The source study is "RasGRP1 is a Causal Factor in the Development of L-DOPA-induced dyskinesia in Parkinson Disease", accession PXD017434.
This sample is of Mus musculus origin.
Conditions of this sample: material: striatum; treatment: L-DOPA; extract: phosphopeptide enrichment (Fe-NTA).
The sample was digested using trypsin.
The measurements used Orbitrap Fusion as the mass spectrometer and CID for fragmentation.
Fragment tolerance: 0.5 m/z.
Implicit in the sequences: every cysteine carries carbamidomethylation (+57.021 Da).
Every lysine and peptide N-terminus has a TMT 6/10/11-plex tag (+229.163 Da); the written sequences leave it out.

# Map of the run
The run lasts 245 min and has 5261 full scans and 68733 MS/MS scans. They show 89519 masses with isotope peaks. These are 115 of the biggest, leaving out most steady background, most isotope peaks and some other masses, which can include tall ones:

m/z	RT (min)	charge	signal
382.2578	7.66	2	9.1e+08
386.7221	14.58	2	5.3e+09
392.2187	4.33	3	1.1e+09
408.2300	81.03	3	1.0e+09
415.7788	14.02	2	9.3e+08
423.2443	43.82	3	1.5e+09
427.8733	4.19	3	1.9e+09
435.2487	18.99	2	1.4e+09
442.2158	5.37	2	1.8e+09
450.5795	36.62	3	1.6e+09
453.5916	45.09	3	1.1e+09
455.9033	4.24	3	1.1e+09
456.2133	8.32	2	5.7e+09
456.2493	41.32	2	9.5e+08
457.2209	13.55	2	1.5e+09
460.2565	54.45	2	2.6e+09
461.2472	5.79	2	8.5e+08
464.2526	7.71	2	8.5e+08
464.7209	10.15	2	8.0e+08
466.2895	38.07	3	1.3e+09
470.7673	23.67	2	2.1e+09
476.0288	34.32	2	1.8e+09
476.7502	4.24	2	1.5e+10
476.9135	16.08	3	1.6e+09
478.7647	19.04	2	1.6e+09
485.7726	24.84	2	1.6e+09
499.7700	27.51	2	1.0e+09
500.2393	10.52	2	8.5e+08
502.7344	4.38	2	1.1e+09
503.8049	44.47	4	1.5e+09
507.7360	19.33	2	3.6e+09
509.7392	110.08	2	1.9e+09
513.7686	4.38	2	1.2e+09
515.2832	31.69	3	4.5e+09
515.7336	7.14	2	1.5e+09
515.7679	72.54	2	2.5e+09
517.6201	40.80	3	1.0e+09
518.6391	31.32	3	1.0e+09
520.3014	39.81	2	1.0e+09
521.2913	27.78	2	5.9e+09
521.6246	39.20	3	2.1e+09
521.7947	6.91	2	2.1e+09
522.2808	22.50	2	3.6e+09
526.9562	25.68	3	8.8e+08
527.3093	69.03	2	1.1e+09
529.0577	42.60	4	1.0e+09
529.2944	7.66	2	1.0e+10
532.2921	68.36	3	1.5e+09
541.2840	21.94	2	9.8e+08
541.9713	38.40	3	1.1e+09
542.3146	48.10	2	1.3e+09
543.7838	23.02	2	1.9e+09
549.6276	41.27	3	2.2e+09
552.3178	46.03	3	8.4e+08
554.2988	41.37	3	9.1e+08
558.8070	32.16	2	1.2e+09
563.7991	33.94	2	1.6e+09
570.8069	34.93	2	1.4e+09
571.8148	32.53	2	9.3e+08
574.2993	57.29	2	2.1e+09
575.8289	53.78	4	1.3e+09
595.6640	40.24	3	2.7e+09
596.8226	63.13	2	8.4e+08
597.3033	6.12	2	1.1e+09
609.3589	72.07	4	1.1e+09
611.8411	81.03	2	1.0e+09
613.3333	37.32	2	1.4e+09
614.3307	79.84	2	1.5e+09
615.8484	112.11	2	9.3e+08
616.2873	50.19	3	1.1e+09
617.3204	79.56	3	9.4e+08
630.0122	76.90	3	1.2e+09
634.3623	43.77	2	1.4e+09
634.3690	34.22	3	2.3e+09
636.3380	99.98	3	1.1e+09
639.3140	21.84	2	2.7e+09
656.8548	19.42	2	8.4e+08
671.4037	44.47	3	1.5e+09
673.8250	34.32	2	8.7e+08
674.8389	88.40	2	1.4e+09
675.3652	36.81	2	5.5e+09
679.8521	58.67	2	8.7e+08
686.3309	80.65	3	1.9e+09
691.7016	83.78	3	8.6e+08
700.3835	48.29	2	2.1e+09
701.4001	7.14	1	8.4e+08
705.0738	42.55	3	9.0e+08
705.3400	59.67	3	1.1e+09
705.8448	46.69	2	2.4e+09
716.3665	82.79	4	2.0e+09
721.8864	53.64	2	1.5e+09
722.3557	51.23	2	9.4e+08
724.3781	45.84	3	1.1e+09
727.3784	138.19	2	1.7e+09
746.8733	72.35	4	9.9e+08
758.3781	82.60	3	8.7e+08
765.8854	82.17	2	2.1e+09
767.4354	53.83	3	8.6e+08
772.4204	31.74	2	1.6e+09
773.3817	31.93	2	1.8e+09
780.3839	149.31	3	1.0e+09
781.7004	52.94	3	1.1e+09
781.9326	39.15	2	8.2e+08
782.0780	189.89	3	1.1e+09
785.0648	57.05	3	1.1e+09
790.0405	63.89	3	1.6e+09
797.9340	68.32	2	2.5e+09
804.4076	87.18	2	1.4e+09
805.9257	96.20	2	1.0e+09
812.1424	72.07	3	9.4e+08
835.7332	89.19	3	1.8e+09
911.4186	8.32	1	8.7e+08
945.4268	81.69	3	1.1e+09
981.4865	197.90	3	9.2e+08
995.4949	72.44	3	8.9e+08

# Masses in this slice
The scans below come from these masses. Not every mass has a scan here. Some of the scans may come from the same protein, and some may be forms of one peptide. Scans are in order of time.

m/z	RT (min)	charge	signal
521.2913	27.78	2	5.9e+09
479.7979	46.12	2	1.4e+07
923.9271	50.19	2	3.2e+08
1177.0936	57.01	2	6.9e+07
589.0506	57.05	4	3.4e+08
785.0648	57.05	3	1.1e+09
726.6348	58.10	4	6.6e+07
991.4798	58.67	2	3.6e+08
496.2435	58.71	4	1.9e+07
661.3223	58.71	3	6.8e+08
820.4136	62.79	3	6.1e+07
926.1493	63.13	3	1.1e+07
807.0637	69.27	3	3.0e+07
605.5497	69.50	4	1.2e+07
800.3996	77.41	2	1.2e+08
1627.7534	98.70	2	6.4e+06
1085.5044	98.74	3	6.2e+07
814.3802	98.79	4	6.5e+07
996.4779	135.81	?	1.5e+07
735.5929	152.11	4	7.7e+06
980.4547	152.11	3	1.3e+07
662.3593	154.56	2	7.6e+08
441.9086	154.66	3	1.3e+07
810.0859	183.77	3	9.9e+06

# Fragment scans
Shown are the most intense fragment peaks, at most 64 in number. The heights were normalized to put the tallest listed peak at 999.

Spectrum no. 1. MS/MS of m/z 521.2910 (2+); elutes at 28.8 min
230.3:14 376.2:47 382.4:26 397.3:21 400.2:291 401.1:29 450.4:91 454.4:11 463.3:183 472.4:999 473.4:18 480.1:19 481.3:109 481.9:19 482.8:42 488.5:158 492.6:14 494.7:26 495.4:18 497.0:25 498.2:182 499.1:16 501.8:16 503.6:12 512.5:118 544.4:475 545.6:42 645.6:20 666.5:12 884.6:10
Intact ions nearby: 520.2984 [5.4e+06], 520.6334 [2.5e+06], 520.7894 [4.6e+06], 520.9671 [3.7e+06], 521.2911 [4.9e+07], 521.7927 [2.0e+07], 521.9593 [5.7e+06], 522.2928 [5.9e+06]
Labelled peaks: none made
First choice: no confident match

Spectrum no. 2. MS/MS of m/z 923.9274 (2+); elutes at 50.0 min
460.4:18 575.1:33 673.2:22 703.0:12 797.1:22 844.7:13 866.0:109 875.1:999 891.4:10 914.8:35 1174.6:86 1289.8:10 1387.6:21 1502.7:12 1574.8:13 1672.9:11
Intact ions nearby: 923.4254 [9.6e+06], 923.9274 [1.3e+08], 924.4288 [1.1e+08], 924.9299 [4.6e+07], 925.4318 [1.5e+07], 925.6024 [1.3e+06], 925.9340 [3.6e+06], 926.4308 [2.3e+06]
Labelled peaks: 460.4 -> b2, 575.1 -> y5-H3PO4, 673.2 -> y5, 875.1 -> precursor-H3PO4 2+, 914.8 -> precursor-H2O 2+, 1174.6 -> b6, 1289.8 -> y9-H3PO4, 1387.6 -> y9, 1502.7 -> y10, 1574.8 -> b10-H3PO4, 1672.9 -> b10
First choice: DDLKEDSS(+79.97)EDR [0.45]; else DDLKEDS(+79.97)SEDR [0.40]
The site of the modification is ambiguous.
Source protein: Brevican core protein (Bcan, Q61361)

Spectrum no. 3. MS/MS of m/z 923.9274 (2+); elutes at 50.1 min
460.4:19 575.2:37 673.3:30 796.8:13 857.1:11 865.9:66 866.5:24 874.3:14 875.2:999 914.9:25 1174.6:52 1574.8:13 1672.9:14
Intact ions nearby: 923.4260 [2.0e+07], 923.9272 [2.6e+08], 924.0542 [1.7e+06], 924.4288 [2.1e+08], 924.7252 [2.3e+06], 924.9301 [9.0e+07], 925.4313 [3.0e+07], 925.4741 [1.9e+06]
Labelled peaks: 460.4 -> b2, 575.2 -> y5-H3PO4, 673.3 -> y5, 875.2 -> precursor-H3PO4 2+, 914.9 -> precursor-H2O 2+, 1174.6 -> b6, 1574.8 -> b10-H3PO4, 1672.9 -> b10
First choice: DDLKEDSS(+79.97)EDR [0.45]; else DDLKEDS(+79.97)SEDR [0.40]
The site of the modification is ambiguous.
Source protein: Brevican core protein (Bcan, Q61361)

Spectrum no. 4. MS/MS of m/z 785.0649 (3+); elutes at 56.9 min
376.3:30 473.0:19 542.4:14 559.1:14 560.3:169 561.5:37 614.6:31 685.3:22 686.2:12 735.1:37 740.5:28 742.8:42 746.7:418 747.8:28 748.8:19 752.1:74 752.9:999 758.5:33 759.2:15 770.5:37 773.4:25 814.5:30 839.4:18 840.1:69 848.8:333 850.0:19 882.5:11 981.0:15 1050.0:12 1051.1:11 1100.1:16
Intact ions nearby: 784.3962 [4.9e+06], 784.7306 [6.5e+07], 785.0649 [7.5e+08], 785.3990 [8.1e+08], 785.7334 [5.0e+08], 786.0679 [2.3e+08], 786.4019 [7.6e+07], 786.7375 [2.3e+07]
Labelled peaks: 376.3 -> y1, 560.3 -> y3, 561.5 -> y3 isotope, 614.6 -> b10 2+, 685.3 -> b12 2+, 752.9 -> precursor-H3PO4 3+, 814.5 -> y5, 848.8 -> b16-H3PO4 2+
First choice: GEATAERPGEAAVASS(+79.97)PSK [0.85]; else GEATAERPGEAAVAS(+79.97)SPSK [0.05]
The site of the modification is ambiguous.
Source protein: Myristoylated alanine-rich C-kinase substrate (Marcks, P26645)

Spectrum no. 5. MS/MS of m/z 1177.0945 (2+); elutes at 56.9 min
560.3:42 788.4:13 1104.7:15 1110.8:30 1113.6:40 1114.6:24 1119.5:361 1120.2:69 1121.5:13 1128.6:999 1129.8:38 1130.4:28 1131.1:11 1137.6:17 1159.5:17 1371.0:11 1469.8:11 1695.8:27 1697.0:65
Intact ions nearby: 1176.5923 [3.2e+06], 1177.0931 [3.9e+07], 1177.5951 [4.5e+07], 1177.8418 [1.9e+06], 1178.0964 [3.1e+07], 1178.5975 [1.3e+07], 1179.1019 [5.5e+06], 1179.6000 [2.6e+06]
Labelled peaks: 788.4 -> b6, 1128.6 -> precursor-H3PO4 2+, 1695.8 -> b16-H3PO4
First choice: GEATAERPGEAAVASS(+79.97)PSK [0.50]; else GEATAERPGEAAVAS(+79.97)SPSK [0.10]
The site of the modification is ambiguous.
Source protein: Myristoylated alanine-rich C-kinase substrate (Marcks, P26645), if the peptide is right

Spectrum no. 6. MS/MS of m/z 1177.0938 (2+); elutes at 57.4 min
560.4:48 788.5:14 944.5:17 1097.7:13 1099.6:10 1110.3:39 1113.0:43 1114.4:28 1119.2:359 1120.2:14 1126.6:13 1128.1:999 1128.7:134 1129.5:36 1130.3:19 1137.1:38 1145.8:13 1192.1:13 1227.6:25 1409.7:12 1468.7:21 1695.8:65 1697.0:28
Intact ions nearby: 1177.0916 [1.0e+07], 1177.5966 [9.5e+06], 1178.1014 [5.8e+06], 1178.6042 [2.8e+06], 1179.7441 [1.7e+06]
Labelled peaks: 560.4 -> y3, 1126.6 -> y9, 1128.1 -> precursor-H3PO4 2+, 1227.6 -> b10, 1409.7 -> y12, 1468.7 -> b13, 1695.8 -> b16-H3PO4
First choice: GEATAERPGEAAVASS(+79.97)PSK [0.75]; else GEATAERPGEAAVAS(+79.97)SPSK [0.10]
The site of the modification is ambiguous.
Source protein: Myristoylated alanine-rich C-kinase substrate (Marcks, P26645)

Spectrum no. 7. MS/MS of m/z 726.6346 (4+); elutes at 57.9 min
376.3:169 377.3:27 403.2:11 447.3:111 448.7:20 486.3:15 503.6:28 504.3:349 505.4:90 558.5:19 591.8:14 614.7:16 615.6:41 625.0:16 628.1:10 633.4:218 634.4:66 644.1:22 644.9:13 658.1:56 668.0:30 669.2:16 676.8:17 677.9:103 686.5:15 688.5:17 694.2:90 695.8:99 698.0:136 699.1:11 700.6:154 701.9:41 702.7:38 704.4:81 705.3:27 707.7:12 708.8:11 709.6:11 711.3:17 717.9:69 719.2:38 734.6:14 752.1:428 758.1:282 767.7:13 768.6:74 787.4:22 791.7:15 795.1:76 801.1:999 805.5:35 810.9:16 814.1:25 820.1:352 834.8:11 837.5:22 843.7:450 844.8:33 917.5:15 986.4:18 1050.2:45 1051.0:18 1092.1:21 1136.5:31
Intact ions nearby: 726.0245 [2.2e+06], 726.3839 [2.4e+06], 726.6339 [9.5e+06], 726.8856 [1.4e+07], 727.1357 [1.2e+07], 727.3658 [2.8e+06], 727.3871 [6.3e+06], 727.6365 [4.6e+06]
Labelled peaks: 376.3 -> y1, 377.3 -> y1 isotope, 447.3 -> y2, 504.3 -> y3, 505.4 -> y3 isotope, 615.6 -> b5-H3PO4 2+, 633.4 -> y4, 634.4 -> y4 isotope, 695.8 -> y13 2+, 700.6 -> b14 3+, 704.4 -> y5, 705.3 -> y5 isotope, 801.1 -> b17 3+, 805.5 -> y6, 820.1 -> b18 3+, 843.7 -> b19 3+, 1050.2 -> b14 2+
First choice: SKKES(+79.97)GEGAEAEGATAEGAK [0.50]; else S(+79.97)KKESGEGAEAEGATAEGAK [0.45]
The site of the modification is ambiguous.
Source protein: Myristoylated alanine-rich C-kinase substrate (Marcks, P26645)

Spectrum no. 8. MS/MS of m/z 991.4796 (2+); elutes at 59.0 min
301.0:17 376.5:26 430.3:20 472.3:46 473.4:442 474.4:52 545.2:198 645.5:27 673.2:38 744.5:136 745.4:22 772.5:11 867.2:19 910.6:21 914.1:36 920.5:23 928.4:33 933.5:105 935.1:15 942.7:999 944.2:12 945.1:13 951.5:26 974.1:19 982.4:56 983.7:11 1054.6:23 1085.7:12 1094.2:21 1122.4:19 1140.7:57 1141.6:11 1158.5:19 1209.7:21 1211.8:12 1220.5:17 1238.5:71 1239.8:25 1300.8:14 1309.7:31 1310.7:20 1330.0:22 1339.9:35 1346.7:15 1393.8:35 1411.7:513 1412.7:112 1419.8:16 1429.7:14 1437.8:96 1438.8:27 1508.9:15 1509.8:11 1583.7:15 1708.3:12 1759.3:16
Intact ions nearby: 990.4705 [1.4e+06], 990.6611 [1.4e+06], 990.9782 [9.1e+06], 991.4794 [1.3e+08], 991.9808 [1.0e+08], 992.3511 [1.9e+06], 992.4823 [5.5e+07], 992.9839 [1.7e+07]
Labelled peaks: 376.5 -> y1, 473.4 -> y2, 474.4 -> y2 isotope, 545.2 -> b3, 645.5 -> a5, 673.2 -> b5, 744.5 -> b6, 745.4 -> b6 isotope, 772.5 -> y5-H3PO4, 910.6 -> b8-H2O, 928.4 -> b8, 942.7 -> precursor-H3PO4 2+, 982.4 -> precursor-H2O 2+, 1054.6 -> y7, 1140.7 -> y9-H3PO4, 1211.8 -> y10-H3PO4, 1238.5 -> y9, 1309.7 -> y10, 1339.9 -> y12-H3PO4, 1411.7 -> b13-H3PO4, 1412.7 -> b13-H3PO4 isotope, 1437.8 -> y12, 1438.8 -> y12 isotope, 1508.9 -> b14-H3PO4, 1583.7 -> y14-H3PO4
First choice: AEDGAAPSPSSET(+79.97)PK [0.55]; else AEDGAAPSPSS(+79.97)ETPK [0.25]; else AEDGAAPSPS(+79.97)SETPK [0.15]
The site of the modification is ambiguous.
Source protein: Myristoylated alanine-rich C-kinase substrate (Marcks, P26645)

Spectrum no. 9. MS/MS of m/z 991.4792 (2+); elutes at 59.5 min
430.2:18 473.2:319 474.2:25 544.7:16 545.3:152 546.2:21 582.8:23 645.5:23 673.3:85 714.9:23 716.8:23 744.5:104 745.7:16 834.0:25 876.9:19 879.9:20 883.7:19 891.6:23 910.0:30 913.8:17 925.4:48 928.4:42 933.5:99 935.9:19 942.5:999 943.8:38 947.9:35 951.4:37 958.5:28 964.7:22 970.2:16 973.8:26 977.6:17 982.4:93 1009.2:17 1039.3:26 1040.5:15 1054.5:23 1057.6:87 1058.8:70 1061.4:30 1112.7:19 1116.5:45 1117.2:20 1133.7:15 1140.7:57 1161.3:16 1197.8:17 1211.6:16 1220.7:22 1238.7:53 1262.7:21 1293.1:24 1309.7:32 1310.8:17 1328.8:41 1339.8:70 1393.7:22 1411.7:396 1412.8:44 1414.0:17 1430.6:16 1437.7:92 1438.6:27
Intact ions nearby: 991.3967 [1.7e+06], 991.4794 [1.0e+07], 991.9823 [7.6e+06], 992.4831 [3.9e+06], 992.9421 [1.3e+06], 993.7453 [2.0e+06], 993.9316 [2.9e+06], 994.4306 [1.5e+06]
Labelled peaks: 473.2 -> y2, 474.2 -> y2 isotope, 545.3 -> b3, 546.2 -> b3 isotope, 645.5 -> a5, 673.3 -> b5, 744.5 -> b6, 928.4 -> b8, 942.5 -> precursor-H3PO4 2+, 982.4 -> precursor-H2O 2+, 1054.5 -> y7, 1140.7 -> y9-H3PO4, 1220.7 -> y9-H2O, 1238.7 -> y9, 1309.7 -> y10, 1310.8 -> y10 isotope, 1328.8 -> b12, 1339.8 -> y12-H3PO4, 1411.7 -> b13-H3PO4, 1412.8 -> b13-H3PO4 isotope, 1437.7 -> y12, 1438.6 -> y12 isotope
First choice: AEDGAAPSPSSET(+79.97)PK [0.95]
Source protein: Myristoylated alanine-rich C-kinase substrate (Marcks, P26645)

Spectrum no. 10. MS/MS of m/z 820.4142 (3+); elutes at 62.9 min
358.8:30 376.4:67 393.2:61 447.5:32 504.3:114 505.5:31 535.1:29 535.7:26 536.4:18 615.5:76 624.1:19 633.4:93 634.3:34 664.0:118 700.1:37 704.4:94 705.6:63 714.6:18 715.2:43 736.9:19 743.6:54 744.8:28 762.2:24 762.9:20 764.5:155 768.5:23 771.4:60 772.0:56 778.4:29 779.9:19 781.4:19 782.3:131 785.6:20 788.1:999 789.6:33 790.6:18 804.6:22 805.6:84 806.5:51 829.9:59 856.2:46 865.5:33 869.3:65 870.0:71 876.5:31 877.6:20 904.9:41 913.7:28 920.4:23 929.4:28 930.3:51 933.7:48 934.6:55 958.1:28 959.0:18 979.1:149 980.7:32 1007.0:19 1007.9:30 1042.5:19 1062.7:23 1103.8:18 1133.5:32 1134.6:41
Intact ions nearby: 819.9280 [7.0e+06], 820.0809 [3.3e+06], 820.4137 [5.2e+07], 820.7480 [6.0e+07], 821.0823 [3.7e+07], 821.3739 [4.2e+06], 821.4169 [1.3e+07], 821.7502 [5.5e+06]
Labelled peaks: 358.8 -> b2 2+, 376.4 -> y1, 504.3 -> y3, 505.5 -> y3 isotope, 633.4 -> y4, 634.3 -> y4 isotope, 664.0 -> b8 2+, 704.4 -> y5, 743.6 -> b11-H3PO4 2+, 788.1 -> precursor-H3PO4 3+, 805.6 -> y6, 806.5 -> y6 isotope, 876.5 -> y7, 877.6 -> y7 isotope, 933.7 -> y8, 958.1 -> b16-H3PO4 2+, 1062.7 -> y9
First choice: KES(+79.97)GEGAEAEGATAEGAK [0.99]
Source protein: Myristoylated alanine-rich C-kinase substrate (Marcks, P26645)

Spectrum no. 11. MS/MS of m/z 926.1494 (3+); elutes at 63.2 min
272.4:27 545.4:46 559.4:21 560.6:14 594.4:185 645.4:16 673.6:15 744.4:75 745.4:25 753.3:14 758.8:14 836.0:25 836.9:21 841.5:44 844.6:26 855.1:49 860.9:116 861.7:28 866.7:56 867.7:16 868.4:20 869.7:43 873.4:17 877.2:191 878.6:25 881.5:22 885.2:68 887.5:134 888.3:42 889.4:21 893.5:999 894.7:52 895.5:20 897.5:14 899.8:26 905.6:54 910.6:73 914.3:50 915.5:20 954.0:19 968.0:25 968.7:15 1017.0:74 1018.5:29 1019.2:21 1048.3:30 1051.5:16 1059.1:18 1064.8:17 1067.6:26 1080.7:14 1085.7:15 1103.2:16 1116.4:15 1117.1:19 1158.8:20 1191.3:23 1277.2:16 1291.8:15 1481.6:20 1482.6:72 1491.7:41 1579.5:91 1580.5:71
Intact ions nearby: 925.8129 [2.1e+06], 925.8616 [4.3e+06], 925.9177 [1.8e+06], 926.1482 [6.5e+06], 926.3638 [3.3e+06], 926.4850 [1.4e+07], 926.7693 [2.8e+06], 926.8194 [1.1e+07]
Labelled peaks: 545.4 -> b3, 594.4 -> y4 2+, 744.4 -> b6, 745.4 -> b6 isotope, 836.0 -> y9-H3PO4 2+, 841.5 -> b7, 885.2 -> y9 2+, 893.5 -> precursor-H3PO4 3+, 910.6 -> b8-H3PO4, 1017.0 -> y11 2+, 1067.6 -> y14-H3PO4 2+, 1491.7 -> b13-H3PO4
First choice: AEDGAAPS(+79.97)PS(+79.97)SETPKKK [0.45]; else AEDGAAPS(+79.97)PSSET(+79.97)PKKK [0.30]; else AEDGAAPS(+79.97)PSS(+79.97)ETPKKK [0.25]
The site of the modification is ambiguous.
Source protein: Myristoylated alanine-rich C-kinase substrate (Marcks, P26645)

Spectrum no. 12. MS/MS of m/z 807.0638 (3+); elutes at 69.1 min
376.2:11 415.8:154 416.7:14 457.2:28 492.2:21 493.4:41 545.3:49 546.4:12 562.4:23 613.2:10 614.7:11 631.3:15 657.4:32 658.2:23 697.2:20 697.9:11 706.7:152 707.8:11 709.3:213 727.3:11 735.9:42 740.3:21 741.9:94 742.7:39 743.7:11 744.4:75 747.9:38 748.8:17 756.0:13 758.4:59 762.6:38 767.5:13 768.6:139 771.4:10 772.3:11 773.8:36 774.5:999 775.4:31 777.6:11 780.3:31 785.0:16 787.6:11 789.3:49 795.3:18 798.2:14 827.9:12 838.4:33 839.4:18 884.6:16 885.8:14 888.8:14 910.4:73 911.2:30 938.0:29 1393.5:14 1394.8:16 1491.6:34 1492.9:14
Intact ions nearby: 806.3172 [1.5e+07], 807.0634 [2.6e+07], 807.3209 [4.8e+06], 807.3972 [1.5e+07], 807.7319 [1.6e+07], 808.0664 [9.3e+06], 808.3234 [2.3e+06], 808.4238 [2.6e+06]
Labelled peaks: 415.8 -> y3 2+, 457.2 -> y4-H3PO4 2+, 545.3 -> b3, 546.4 -> b3 isotope, 657.4 -> y8-H3PO4 2+, 706.7 -> y8 2+, 744.4 -> b6, 774.5 -> precursor-H3PO4 3+, 789.3 -> y10-H3PO4 2+, 838.4 -> y10 2+, 910.4 -> b8-H3PO4, 938.0 -> y13 2+, 1491.6 -> b13-H3PO4
First choice: AEDGAAPS(+79.97)PSSET(+79.97)PKK [0.70]; else AEDGAAPS(+79.97)PSS(+79.97)ETPKK [0.15]; else AEDGAAPS(+79.97)PS(+79.97)SETPKK [0.05]; else AEDGAAPSPS(+79.97)SET(+79.97)PKK [0.05]
The site of the modification is ambiguous.
Source protein: Myristoylated alanine-rich C-kinase substrate (Marcks, P26645)

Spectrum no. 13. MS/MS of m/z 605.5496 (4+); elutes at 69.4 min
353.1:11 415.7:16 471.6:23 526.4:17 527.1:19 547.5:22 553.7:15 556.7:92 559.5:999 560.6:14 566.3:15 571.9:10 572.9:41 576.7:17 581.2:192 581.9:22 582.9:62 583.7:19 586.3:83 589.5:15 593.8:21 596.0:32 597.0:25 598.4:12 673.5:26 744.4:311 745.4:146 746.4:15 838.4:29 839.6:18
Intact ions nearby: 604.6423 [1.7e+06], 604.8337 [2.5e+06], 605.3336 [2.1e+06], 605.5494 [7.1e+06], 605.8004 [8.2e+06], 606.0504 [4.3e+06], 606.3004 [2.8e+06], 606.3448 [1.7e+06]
Labelled peaks: 559.5 -> y10 3+, 581.2 -> precursor-H3PO4 4+, 673.5 -> b5, 744.4 -> b6, 745.4 -> b6 isotope, 838.4 -> y10 2+
First choice: AEDGAAPS(+79.97)PSSET(+79.97)PKK [0.30]; else AEDGAAPSPSS(+79.97)ET(+79.97)PKK [0.20]; else AEDGAAPS(+79.97)PSS(+79.97)ETPKK [0.15]; else AEDGAAPSPS(+79.97)SET(+79.97)PKK [0.10]
The site of the modification is ambiguous.
Source protein: Myristoylated alanine-rich C-kinase substrate (Marcks, P26645), if the peptide is right

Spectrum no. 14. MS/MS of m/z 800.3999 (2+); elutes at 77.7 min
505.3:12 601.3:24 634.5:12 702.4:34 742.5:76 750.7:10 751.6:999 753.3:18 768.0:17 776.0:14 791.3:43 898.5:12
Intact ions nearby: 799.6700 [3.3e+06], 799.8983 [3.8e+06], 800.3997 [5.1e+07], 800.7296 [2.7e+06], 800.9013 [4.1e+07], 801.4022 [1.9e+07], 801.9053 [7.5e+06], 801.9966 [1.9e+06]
Labelled peaks: 601.3 -> b3, 702.4 -> b4, 751.6 -> precursor-H3PO4 2+, 791.3 -> precursor-H2O 2+
First choice: ELETPS(+79.97)EEK [0.90]; else ELET(+79.97)PSEEK [0.05]
The site of the modification is ambiguous.
Source protein: Brevican core protein (Bcan, Q61361)

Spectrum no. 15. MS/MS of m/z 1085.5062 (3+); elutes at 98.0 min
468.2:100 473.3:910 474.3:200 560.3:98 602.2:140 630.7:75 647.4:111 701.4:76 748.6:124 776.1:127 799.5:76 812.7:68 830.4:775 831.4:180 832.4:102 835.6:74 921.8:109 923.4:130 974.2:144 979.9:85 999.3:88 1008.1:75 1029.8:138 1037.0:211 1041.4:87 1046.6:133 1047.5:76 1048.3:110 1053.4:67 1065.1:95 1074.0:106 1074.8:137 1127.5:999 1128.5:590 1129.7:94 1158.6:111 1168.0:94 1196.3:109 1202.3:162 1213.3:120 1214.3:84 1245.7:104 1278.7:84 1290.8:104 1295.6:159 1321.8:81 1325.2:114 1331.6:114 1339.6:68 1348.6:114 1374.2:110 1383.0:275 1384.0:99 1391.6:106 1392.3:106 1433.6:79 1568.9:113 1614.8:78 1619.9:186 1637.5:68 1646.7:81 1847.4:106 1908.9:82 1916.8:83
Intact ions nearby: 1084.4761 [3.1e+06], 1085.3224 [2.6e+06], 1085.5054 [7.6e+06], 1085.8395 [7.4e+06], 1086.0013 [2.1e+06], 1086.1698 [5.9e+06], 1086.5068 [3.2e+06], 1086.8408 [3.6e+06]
Labelled peaks: 473.3 -> y2, 474.3 -> y2 isotope, 560.3 -> y3, 647.4 -> y4, 701.4 -> b5, 748.6 -> y5 or b13 2+, 830.4 -> b6, 831.4 -> b6 isotope, 835.6 -> y6, 923.4 -> y18-H3PO4 2+, 1048.3 -> b20 2+, 1127.5 -> b9, 1128.5 -> b9 isotope, 1213.3 -> y23 2+, 1295.6 -> b25-H2O 2+, 1348.6 -> b26 2+, 1391.6 -> b27 2+ or b28-H3PO4 2+
First choice: EAAEAEPAEPSSPAAEAEGASAS(+79.97)STSSPK [0.40]; else EAAEAEPAEPSS(+79.97)PAAEAEGASASSTSSPK [0.20]; else EAAEAEPAEPSSPAAEAEGAS(+79.97)ASSTSSPK [0.20]; else EAAEAEPAEPSSPAAEAEGASASS(+79.97)TSSPK [0.10]
The site of the modification is ambiguous.
Source protein: Myristoylated alanine-rich C-kinase substrate (Marcks, P26645)

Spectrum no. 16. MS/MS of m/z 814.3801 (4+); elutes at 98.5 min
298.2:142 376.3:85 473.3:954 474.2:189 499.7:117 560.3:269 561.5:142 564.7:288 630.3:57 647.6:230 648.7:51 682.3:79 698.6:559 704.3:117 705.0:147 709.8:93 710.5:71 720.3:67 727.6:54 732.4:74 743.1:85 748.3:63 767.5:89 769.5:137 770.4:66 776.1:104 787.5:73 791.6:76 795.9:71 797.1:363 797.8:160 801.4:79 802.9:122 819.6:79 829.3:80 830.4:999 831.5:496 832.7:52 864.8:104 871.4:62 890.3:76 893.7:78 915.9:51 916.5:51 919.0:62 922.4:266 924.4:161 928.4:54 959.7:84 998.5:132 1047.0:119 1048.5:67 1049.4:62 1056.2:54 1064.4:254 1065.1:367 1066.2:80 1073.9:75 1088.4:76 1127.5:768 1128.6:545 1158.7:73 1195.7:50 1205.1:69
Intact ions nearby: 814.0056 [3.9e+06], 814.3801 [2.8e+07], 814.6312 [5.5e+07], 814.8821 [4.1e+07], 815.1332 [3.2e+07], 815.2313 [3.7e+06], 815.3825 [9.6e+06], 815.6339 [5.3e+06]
Labelled peaks: 376.3 -> y1, 473.3 -> y2, 474.2 -> y2 isotope, 499.7 -> b8 2+, 560.3 -> y3, 705.0 -> y13 2+, 748.3 -> y5, 769.5 -> y14 2+, 830.4 -> b6, 831.5 -> b6 isotope, 922.4 -> y7, 924.4 -> b16 2+, 959.7 -> b17 2+, 998.5 -> b8, 1064.4 -> y20 2+, 1127.5 -> b9, 1128.6 -> b9 isotope, 1205.1 -> b24-H3PO4 2+
First choice: EAAEAEPAEPSS(+79.97)PAAEAEGASASSTSSPK [0.60]; else EAAEAEPAEPS(+79.97)SPAAEAEGASASSTSSPK [0.10]; else EAAEAEPAEPSSPAAEAEGAS(+79.97)ASSTSSPK [0.10]
The site of the modification is ambiguous.
Source protein: Myristoylated alanine-rich C-kinase substrate (Marcks, P26645)

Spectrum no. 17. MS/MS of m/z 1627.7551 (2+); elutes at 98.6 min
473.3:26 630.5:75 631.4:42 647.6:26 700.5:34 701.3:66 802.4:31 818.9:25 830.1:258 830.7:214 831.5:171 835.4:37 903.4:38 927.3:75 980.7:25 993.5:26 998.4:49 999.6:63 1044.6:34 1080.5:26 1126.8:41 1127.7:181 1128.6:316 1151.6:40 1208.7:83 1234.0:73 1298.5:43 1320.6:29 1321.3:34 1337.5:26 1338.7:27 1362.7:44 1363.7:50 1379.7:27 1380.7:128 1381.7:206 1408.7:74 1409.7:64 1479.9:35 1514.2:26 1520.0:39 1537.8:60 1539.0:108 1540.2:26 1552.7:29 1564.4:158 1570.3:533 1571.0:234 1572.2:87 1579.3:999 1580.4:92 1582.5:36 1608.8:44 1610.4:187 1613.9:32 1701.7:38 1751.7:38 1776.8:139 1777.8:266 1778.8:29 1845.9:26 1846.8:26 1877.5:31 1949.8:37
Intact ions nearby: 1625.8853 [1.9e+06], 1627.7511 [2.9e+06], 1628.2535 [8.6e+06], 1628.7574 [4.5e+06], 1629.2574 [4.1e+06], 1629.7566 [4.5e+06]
Labelled peaks: 647.6 -> y4, 701.3 -> b5, 802.4 -> a6, 830.1 -> b6, 831.5 -> y16-H2O 2+, 835.4 -> y6, 927.3 -> b7, 993.5 -> y8, 998.4 -> b8, 1080.5 -> y9, 1127.7 -> b9, 1128.6 -> y21 2+, 1151.6 -> y10, 1208.7 -> y11, 1320.6 -> y12-NH3, 1337.5 -> y12, 1338.7 -> y12 isotope, 1380.7 -> b12-H3PO4, 1408.7 -> y13, 1409.7 -> y13 isotope, 1537.8 -> y14, 1608.8 -> y15, 1776.8 -> y17, 1845.9 -> y18-H3PO4
First choice: EAAEAEPAEPSS(+79.97)PAAEAEGASASSTSSPK [0.90]; else EAAEAEPAEPS(+79.97)SPAAEAEGASASSTSSPK [0.10]
The site of the modification is ambiguous.
Source protein: Myristoylated alanine-rich C-kinase substrate (Marcks, P26645)

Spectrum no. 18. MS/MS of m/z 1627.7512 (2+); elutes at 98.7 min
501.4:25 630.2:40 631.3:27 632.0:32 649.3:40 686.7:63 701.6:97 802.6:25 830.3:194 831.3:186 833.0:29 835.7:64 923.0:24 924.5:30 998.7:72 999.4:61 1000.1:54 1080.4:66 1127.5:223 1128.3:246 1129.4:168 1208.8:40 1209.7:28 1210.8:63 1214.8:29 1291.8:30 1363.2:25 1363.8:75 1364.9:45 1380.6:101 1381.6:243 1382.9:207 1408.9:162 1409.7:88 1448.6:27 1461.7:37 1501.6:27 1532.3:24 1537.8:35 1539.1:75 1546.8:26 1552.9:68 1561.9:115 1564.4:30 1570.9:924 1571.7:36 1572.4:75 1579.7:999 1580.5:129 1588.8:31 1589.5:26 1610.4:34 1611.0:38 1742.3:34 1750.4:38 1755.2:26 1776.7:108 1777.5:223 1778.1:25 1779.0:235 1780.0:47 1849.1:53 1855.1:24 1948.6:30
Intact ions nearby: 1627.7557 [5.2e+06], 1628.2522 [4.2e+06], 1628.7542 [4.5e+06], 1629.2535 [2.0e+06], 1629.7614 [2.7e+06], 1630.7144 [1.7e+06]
Same precursor as scan 17 and at about the same time. Shared peaks include scan 17's b6, b8, b9, y6, y11, y13, y14 and y17.
Labelled peaks: 501.4 -> b3, 701.6 -> b5, 802.6 -> a6, 830.3 -> b6, 835.7 -> y6, 998.7 -> b8, 1127.5 -> b9, 1208.8 -> y11, 1209.7 -> y11 isotope, 1380.6 -> b12-H3PO4, 1408.9 -> y13, 1409.7 -> y13 isotope, 1448.6 -> y28 2+, 1537.8 -> y14, 1776.7 -> y17
First choice: EAAEAEPAEPSS(+79.97)PAAEAEGASASSTSSPK [0.80]; else EAAEAEPAEPS(+79.97)SPAAEAEGASASSTSSPK [0.15]
The site of the modification is ambiguous.
Source protein: Myristoylated alanine-rich C-kinase substrate (Marcks, P26645)

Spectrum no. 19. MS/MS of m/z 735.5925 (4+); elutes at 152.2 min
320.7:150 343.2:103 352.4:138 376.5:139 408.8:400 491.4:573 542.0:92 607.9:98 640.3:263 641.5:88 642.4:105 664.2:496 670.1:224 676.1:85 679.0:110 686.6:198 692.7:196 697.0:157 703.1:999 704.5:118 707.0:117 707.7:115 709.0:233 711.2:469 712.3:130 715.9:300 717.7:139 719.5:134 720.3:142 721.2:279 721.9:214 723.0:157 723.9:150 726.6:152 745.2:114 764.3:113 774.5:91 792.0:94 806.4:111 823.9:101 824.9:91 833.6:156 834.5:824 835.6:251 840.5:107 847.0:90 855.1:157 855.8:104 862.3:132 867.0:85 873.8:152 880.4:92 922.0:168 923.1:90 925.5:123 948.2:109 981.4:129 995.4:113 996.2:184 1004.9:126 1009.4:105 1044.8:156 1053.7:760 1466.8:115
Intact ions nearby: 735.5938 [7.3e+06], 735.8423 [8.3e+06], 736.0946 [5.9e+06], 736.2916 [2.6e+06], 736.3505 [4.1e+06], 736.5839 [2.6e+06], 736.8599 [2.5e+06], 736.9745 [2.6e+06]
Labelled peaks: 320.7 -> y6 2+, 343.2 -> y3, 491.4 -> y9 2+, 542.0 -> y10 2+, 640.3 -> y6, 711.2 -> precursor-H3PO4 4+, 834.5 -> b6, 835.6 -> b6 isotope, 840.5 -> y17 2+, 880.4 -> b17-H3PO4 2+, 948.2 -> y19 2+, 981.4 -> y9, 1004.9 -> y20 2+, 1053.7 -> y21 2+
First choice: GAIYSIPISEDGGGGS(+79.97)STPEDPAEAPR [0.40]; else GAIYSIPISEDGGGGSS(+79.97)TPEDPAEAPR [0.25]; else GAIYSIPISEDGGGGSST(+79.97)PEDPAEAPR [0.15]; else GAIYSIPIS(+79.97)EDGGGGSSTPEDPAEAPR [0.10]
The site of the modification is ambiguous.
Source protein: Brevican core protein (Bcan, Q61361)

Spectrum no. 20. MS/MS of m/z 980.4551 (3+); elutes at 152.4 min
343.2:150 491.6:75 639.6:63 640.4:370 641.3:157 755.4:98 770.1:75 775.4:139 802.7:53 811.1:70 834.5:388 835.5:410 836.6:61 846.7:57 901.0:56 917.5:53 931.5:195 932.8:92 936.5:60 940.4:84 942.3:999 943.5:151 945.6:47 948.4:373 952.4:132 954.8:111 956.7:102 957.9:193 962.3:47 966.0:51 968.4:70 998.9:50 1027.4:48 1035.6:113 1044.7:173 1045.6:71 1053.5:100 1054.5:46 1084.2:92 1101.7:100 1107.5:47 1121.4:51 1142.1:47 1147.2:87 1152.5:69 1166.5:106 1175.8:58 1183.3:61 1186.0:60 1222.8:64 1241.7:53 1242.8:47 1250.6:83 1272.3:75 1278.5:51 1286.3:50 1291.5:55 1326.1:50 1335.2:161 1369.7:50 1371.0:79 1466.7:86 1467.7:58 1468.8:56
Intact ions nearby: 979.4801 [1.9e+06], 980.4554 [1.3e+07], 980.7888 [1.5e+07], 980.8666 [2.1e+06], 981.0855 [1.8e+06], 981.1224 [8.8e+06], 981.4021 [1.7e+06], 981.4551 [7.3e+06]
Labelled peaks: 343.2 -> y3, 640.4 -> y6, 641.3 -> y6 isotope, 755.4 -> y7, 802.7 -> b15 2+, 834.5 -> b6, 931.5 -> b7, 1044.7 -> b8, 1045.6 -> b8 isotope, 1053.5 -> y21 2+, 1084.2 -> b20-H2O 2+, 1101.7 -> b21-H3PO4 2+, 1291.5 -> y25 2+, 1466.7 -> y16-H3PO4, 1467.7 -> y16-H3PO4 isotope
First choice: GAIYSIPISEDGGGGSST(+79.97)PEDPAEAPR [0.50]; else GAIYSIPIS(+79.97)EDGGGGSSTPEDPAEAPR [0.15]; else GAIYSIPISEDGGGGS(+79.97)STPEDPAEAPR [0.15]; else GAIYSIPISEDGGGGSS(+79.97)TPEDPAEAPR [0.10]
The site of the modification is ambiguous.
Source protein: Brevican core protein (Bcan, Q61361)

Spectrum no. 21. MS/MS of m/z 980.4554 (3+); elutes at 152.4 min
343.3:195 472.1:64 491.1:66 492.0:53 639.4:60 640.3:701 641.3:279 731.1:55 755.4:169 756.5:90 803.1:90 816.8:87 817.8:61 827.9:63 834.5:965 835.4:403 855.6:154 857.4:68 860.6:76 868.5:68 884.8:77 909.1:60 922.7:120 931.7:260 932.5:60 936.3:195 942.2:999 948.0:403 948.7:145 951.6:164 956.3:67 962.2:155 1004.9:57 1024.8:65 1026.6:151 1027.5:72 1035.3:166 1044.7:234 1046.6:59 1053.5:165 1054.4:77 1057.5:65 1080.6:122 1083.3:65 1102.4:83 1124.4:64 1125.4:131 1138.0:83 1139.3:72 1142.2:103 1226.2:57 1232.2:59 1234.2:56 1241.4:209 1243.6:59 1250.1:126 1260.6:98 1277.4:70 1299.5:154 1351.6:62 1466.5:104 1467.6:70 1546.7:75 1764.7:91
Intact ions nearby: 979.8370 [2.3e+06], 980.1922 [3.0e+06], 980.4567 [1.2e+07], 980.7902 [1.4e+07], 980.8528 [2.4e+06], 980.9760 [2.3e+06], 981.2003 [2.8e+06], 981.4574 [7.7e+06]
Labelled peaks: 343.3 -> y3, 640.3 -> y6, 641.3 -> y6 isotope, 755.4 -> y7, 756.5 -> y7 isotope, 834.5 -> b6, 835.4 -> b6 isotope, 948.0 -> precursor-H3PO4 3+, 948.7 -> y19 2+, 956.3 -> y20-H3PO4 2+, 1026.6 -> b8-H2O, 1027.5 -> b8-H2O isotope, 1044.7 -> b8, 1053.5 -> y21 2+, 1250.1 -> b24-H3PO4 2+, 1299.5 -> b24 2+
First choice: GAIYSIPISEDGGGGSST(+79.97)PEDPAEAPR [0.65]; else GAIYSIPISEDGGGGSS(+79.97)TPEDPAEAPR [0.20]; else GAIYSIPISEDGGGGS(+79.97)STPEDPAEAPR [0.10]
The site of the modification is ambiguous.
Source protein: Brevican core protein (Bcan, Q61361)

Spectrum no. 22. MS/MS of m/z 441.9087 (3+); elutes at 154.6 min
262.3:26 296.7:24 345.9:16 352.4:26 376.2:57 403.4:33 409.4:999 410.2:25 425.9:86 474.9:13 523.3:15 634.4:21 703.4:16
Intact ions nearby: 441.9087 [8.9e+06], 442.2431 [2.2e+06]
Labelled peaks: 262.3 -> y2 2+, 296.7 -> y3-H3PO4 2+, 352.4 -> b5-H3PO4 2+, 376.2 -> y1, 409.4 -> precursor-H3PO4 3+, 425.9 -> b6-H3PO4 2+, 523.3 -> y2, 634.4 -> b4, 703.4 -> b5-H3PO4
First choice: LSGFS(+79.97)FK [0.95]
Source protein: Myristoylated alanine-rich C-kinase substrate (Marcks, P26645)

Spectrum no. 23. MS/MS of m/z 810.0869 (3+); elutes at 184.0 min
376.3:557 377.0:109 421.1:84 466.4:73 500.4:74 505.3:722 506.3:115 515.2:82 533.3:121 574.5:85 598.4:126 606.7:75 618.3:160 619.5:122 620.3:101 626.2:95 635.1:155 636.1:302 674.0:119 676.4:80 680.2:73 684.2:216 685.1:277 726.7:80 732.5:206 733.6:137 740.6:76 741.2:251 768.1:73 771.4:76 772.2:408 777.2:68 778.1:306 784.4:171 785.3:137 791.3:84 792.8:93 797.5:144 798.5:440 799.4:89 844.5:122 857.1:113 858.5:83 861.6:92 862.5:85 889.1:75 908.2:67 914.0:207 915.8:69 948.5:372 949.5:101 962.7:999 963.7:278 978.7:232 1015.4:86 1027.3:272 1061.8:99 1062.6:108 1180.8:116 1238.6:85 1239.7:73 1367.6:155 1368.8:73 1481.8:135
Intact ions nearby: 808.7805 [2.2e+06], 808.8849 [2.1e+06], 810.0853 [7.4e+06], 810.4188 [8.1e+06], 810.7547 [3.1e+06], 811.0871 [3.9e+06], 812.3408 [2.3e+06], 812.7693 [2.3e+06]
Labelled peaks: 376.3 -> y1, 505.3 -> y2, 506.3 -> y2 isotope, 598.4 -> b4, 618.3 -> y3, 684.2 -> b10 2+, 732.5 -> y10 2+ or y4, 784.4 -> b12 2+, 798.5 -> b6, 799.4 -> b6 isotope, 857.1 -> b14-H3PO4 2+, 861.6 -> y5, 915.8 -> y13 2+, 948.5 -> y6, 949.5 -> y6 isotope, 962.7 -> b15 2+, 1027.3 -> b16 2+, 1238.6 -> b9, 1239.7 -> b9 isotope, 1367.6 -> b10
First choice: APTVSIS(+79.97)CLELSENLEK [0.95]
Source protein: Proton-coupled zinc antiporter SLC30A1 (Slc30a1, Q60738)

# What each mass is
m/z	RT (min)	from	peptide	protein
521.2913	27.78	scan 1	not assigned	-
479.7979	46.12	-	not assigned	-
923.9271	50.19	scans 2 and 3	DDLKEDSS(+79.97)EDR (site uncertain)	Bcan
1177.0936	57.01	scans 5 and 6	GEATAERPGEAAVASS(+79.97)PSK (site uncertain)	Marcks
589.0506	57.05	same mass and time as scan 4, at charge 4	GEATAERPGEAAVASS(+79.97)PSK (site uncertain)	Marcks
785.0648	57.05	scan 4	GEATAERPGEAAVASS(+79.97)PSK (site uncertain)	Marcks
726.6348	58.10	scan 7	SKKES(+79.97)GEGAEAEGATAEGAK (site uncertain)	Marcks
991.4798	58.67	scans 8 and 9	AEDGAAPSPSSET(+79.97)PK	Marcks
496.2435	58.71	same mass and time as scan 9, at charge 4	AEDGAAPSPSSET(+79.97)PK	Marcks
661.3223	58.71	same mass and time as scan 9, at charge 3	AEDGAAPSPSSET(+79.97)PK	Marcks
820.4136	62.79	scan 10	KES(+79.97)GEGAEAEGATAEGAK	Marcks
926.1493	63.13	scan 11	AEDGAAPS(+79.97)PS(+79.97)SETPKKK (site uncertain)	Marcks
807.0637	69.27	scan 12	AEDGAAPS(+79.97)PSSET(+79.97)PKK (site uncertain)	Marcks
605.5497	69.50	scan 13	AEDGAAPS(+79.97)PSSET(+79.97)PKK (only a guess)	Marcks, if the peptide is right
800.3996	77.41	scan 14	ELETPS(+79.97)EEK (site uncertain)	Bcan
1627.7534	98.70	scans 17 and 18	EAAEAEPAEPSS(+79.97)PAAEAEGASASSTSSPK (site uncertain)	Marcks
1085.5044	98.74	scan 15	EAAEAEPAEPSSPAAEAEGASAS(+79.97)STSSPK (site uncertain)	Marcks
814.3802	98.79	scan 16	EAAEAEPAEPSS(+79.97)PAAEAEGASASSTSSPK (site uncertain)	Marcks
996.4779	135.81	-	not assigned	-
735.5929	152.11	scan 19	GAIYSIPISEDGGGGS(+79.97)STPEDPAEAPR (site uncertain)	Bcan
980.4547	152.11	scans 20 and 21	GAIYSIPISEDGGGGSST(+79.97)PEDPAEAPR (site uncertain)	Bcan
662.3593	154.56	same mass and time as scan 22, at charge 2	LSGFS(+79.97)FK	Marcks
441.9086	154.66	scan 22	LSGFS(+79.97)FK	Marcks
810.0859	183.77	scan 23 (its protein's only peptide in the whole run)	APTVSIS(+79.97)CLELSENLEK	Slc30a1 (rests on one peptide)

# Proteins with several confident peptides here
- Scans 2, 3, 14, 19, 20 and 21: 3 peptides of Brevican core protein (Bcan, Q61361). These scans cover residues 23-33, 398-424 and 582-590 of its 883 residues.
- Scans 4, 6, 7, 8, 9, 10, 11, 12, 15, 16, 17, 18 and 22: 8 peptides of Myristoylated alanine-rich C-kinase substrate (Marcks, P26645). These scans cover residues 12-30, 102-147, 159-165 and 167-186 of its 309 residues. Scans 5 and 13 may belong here too.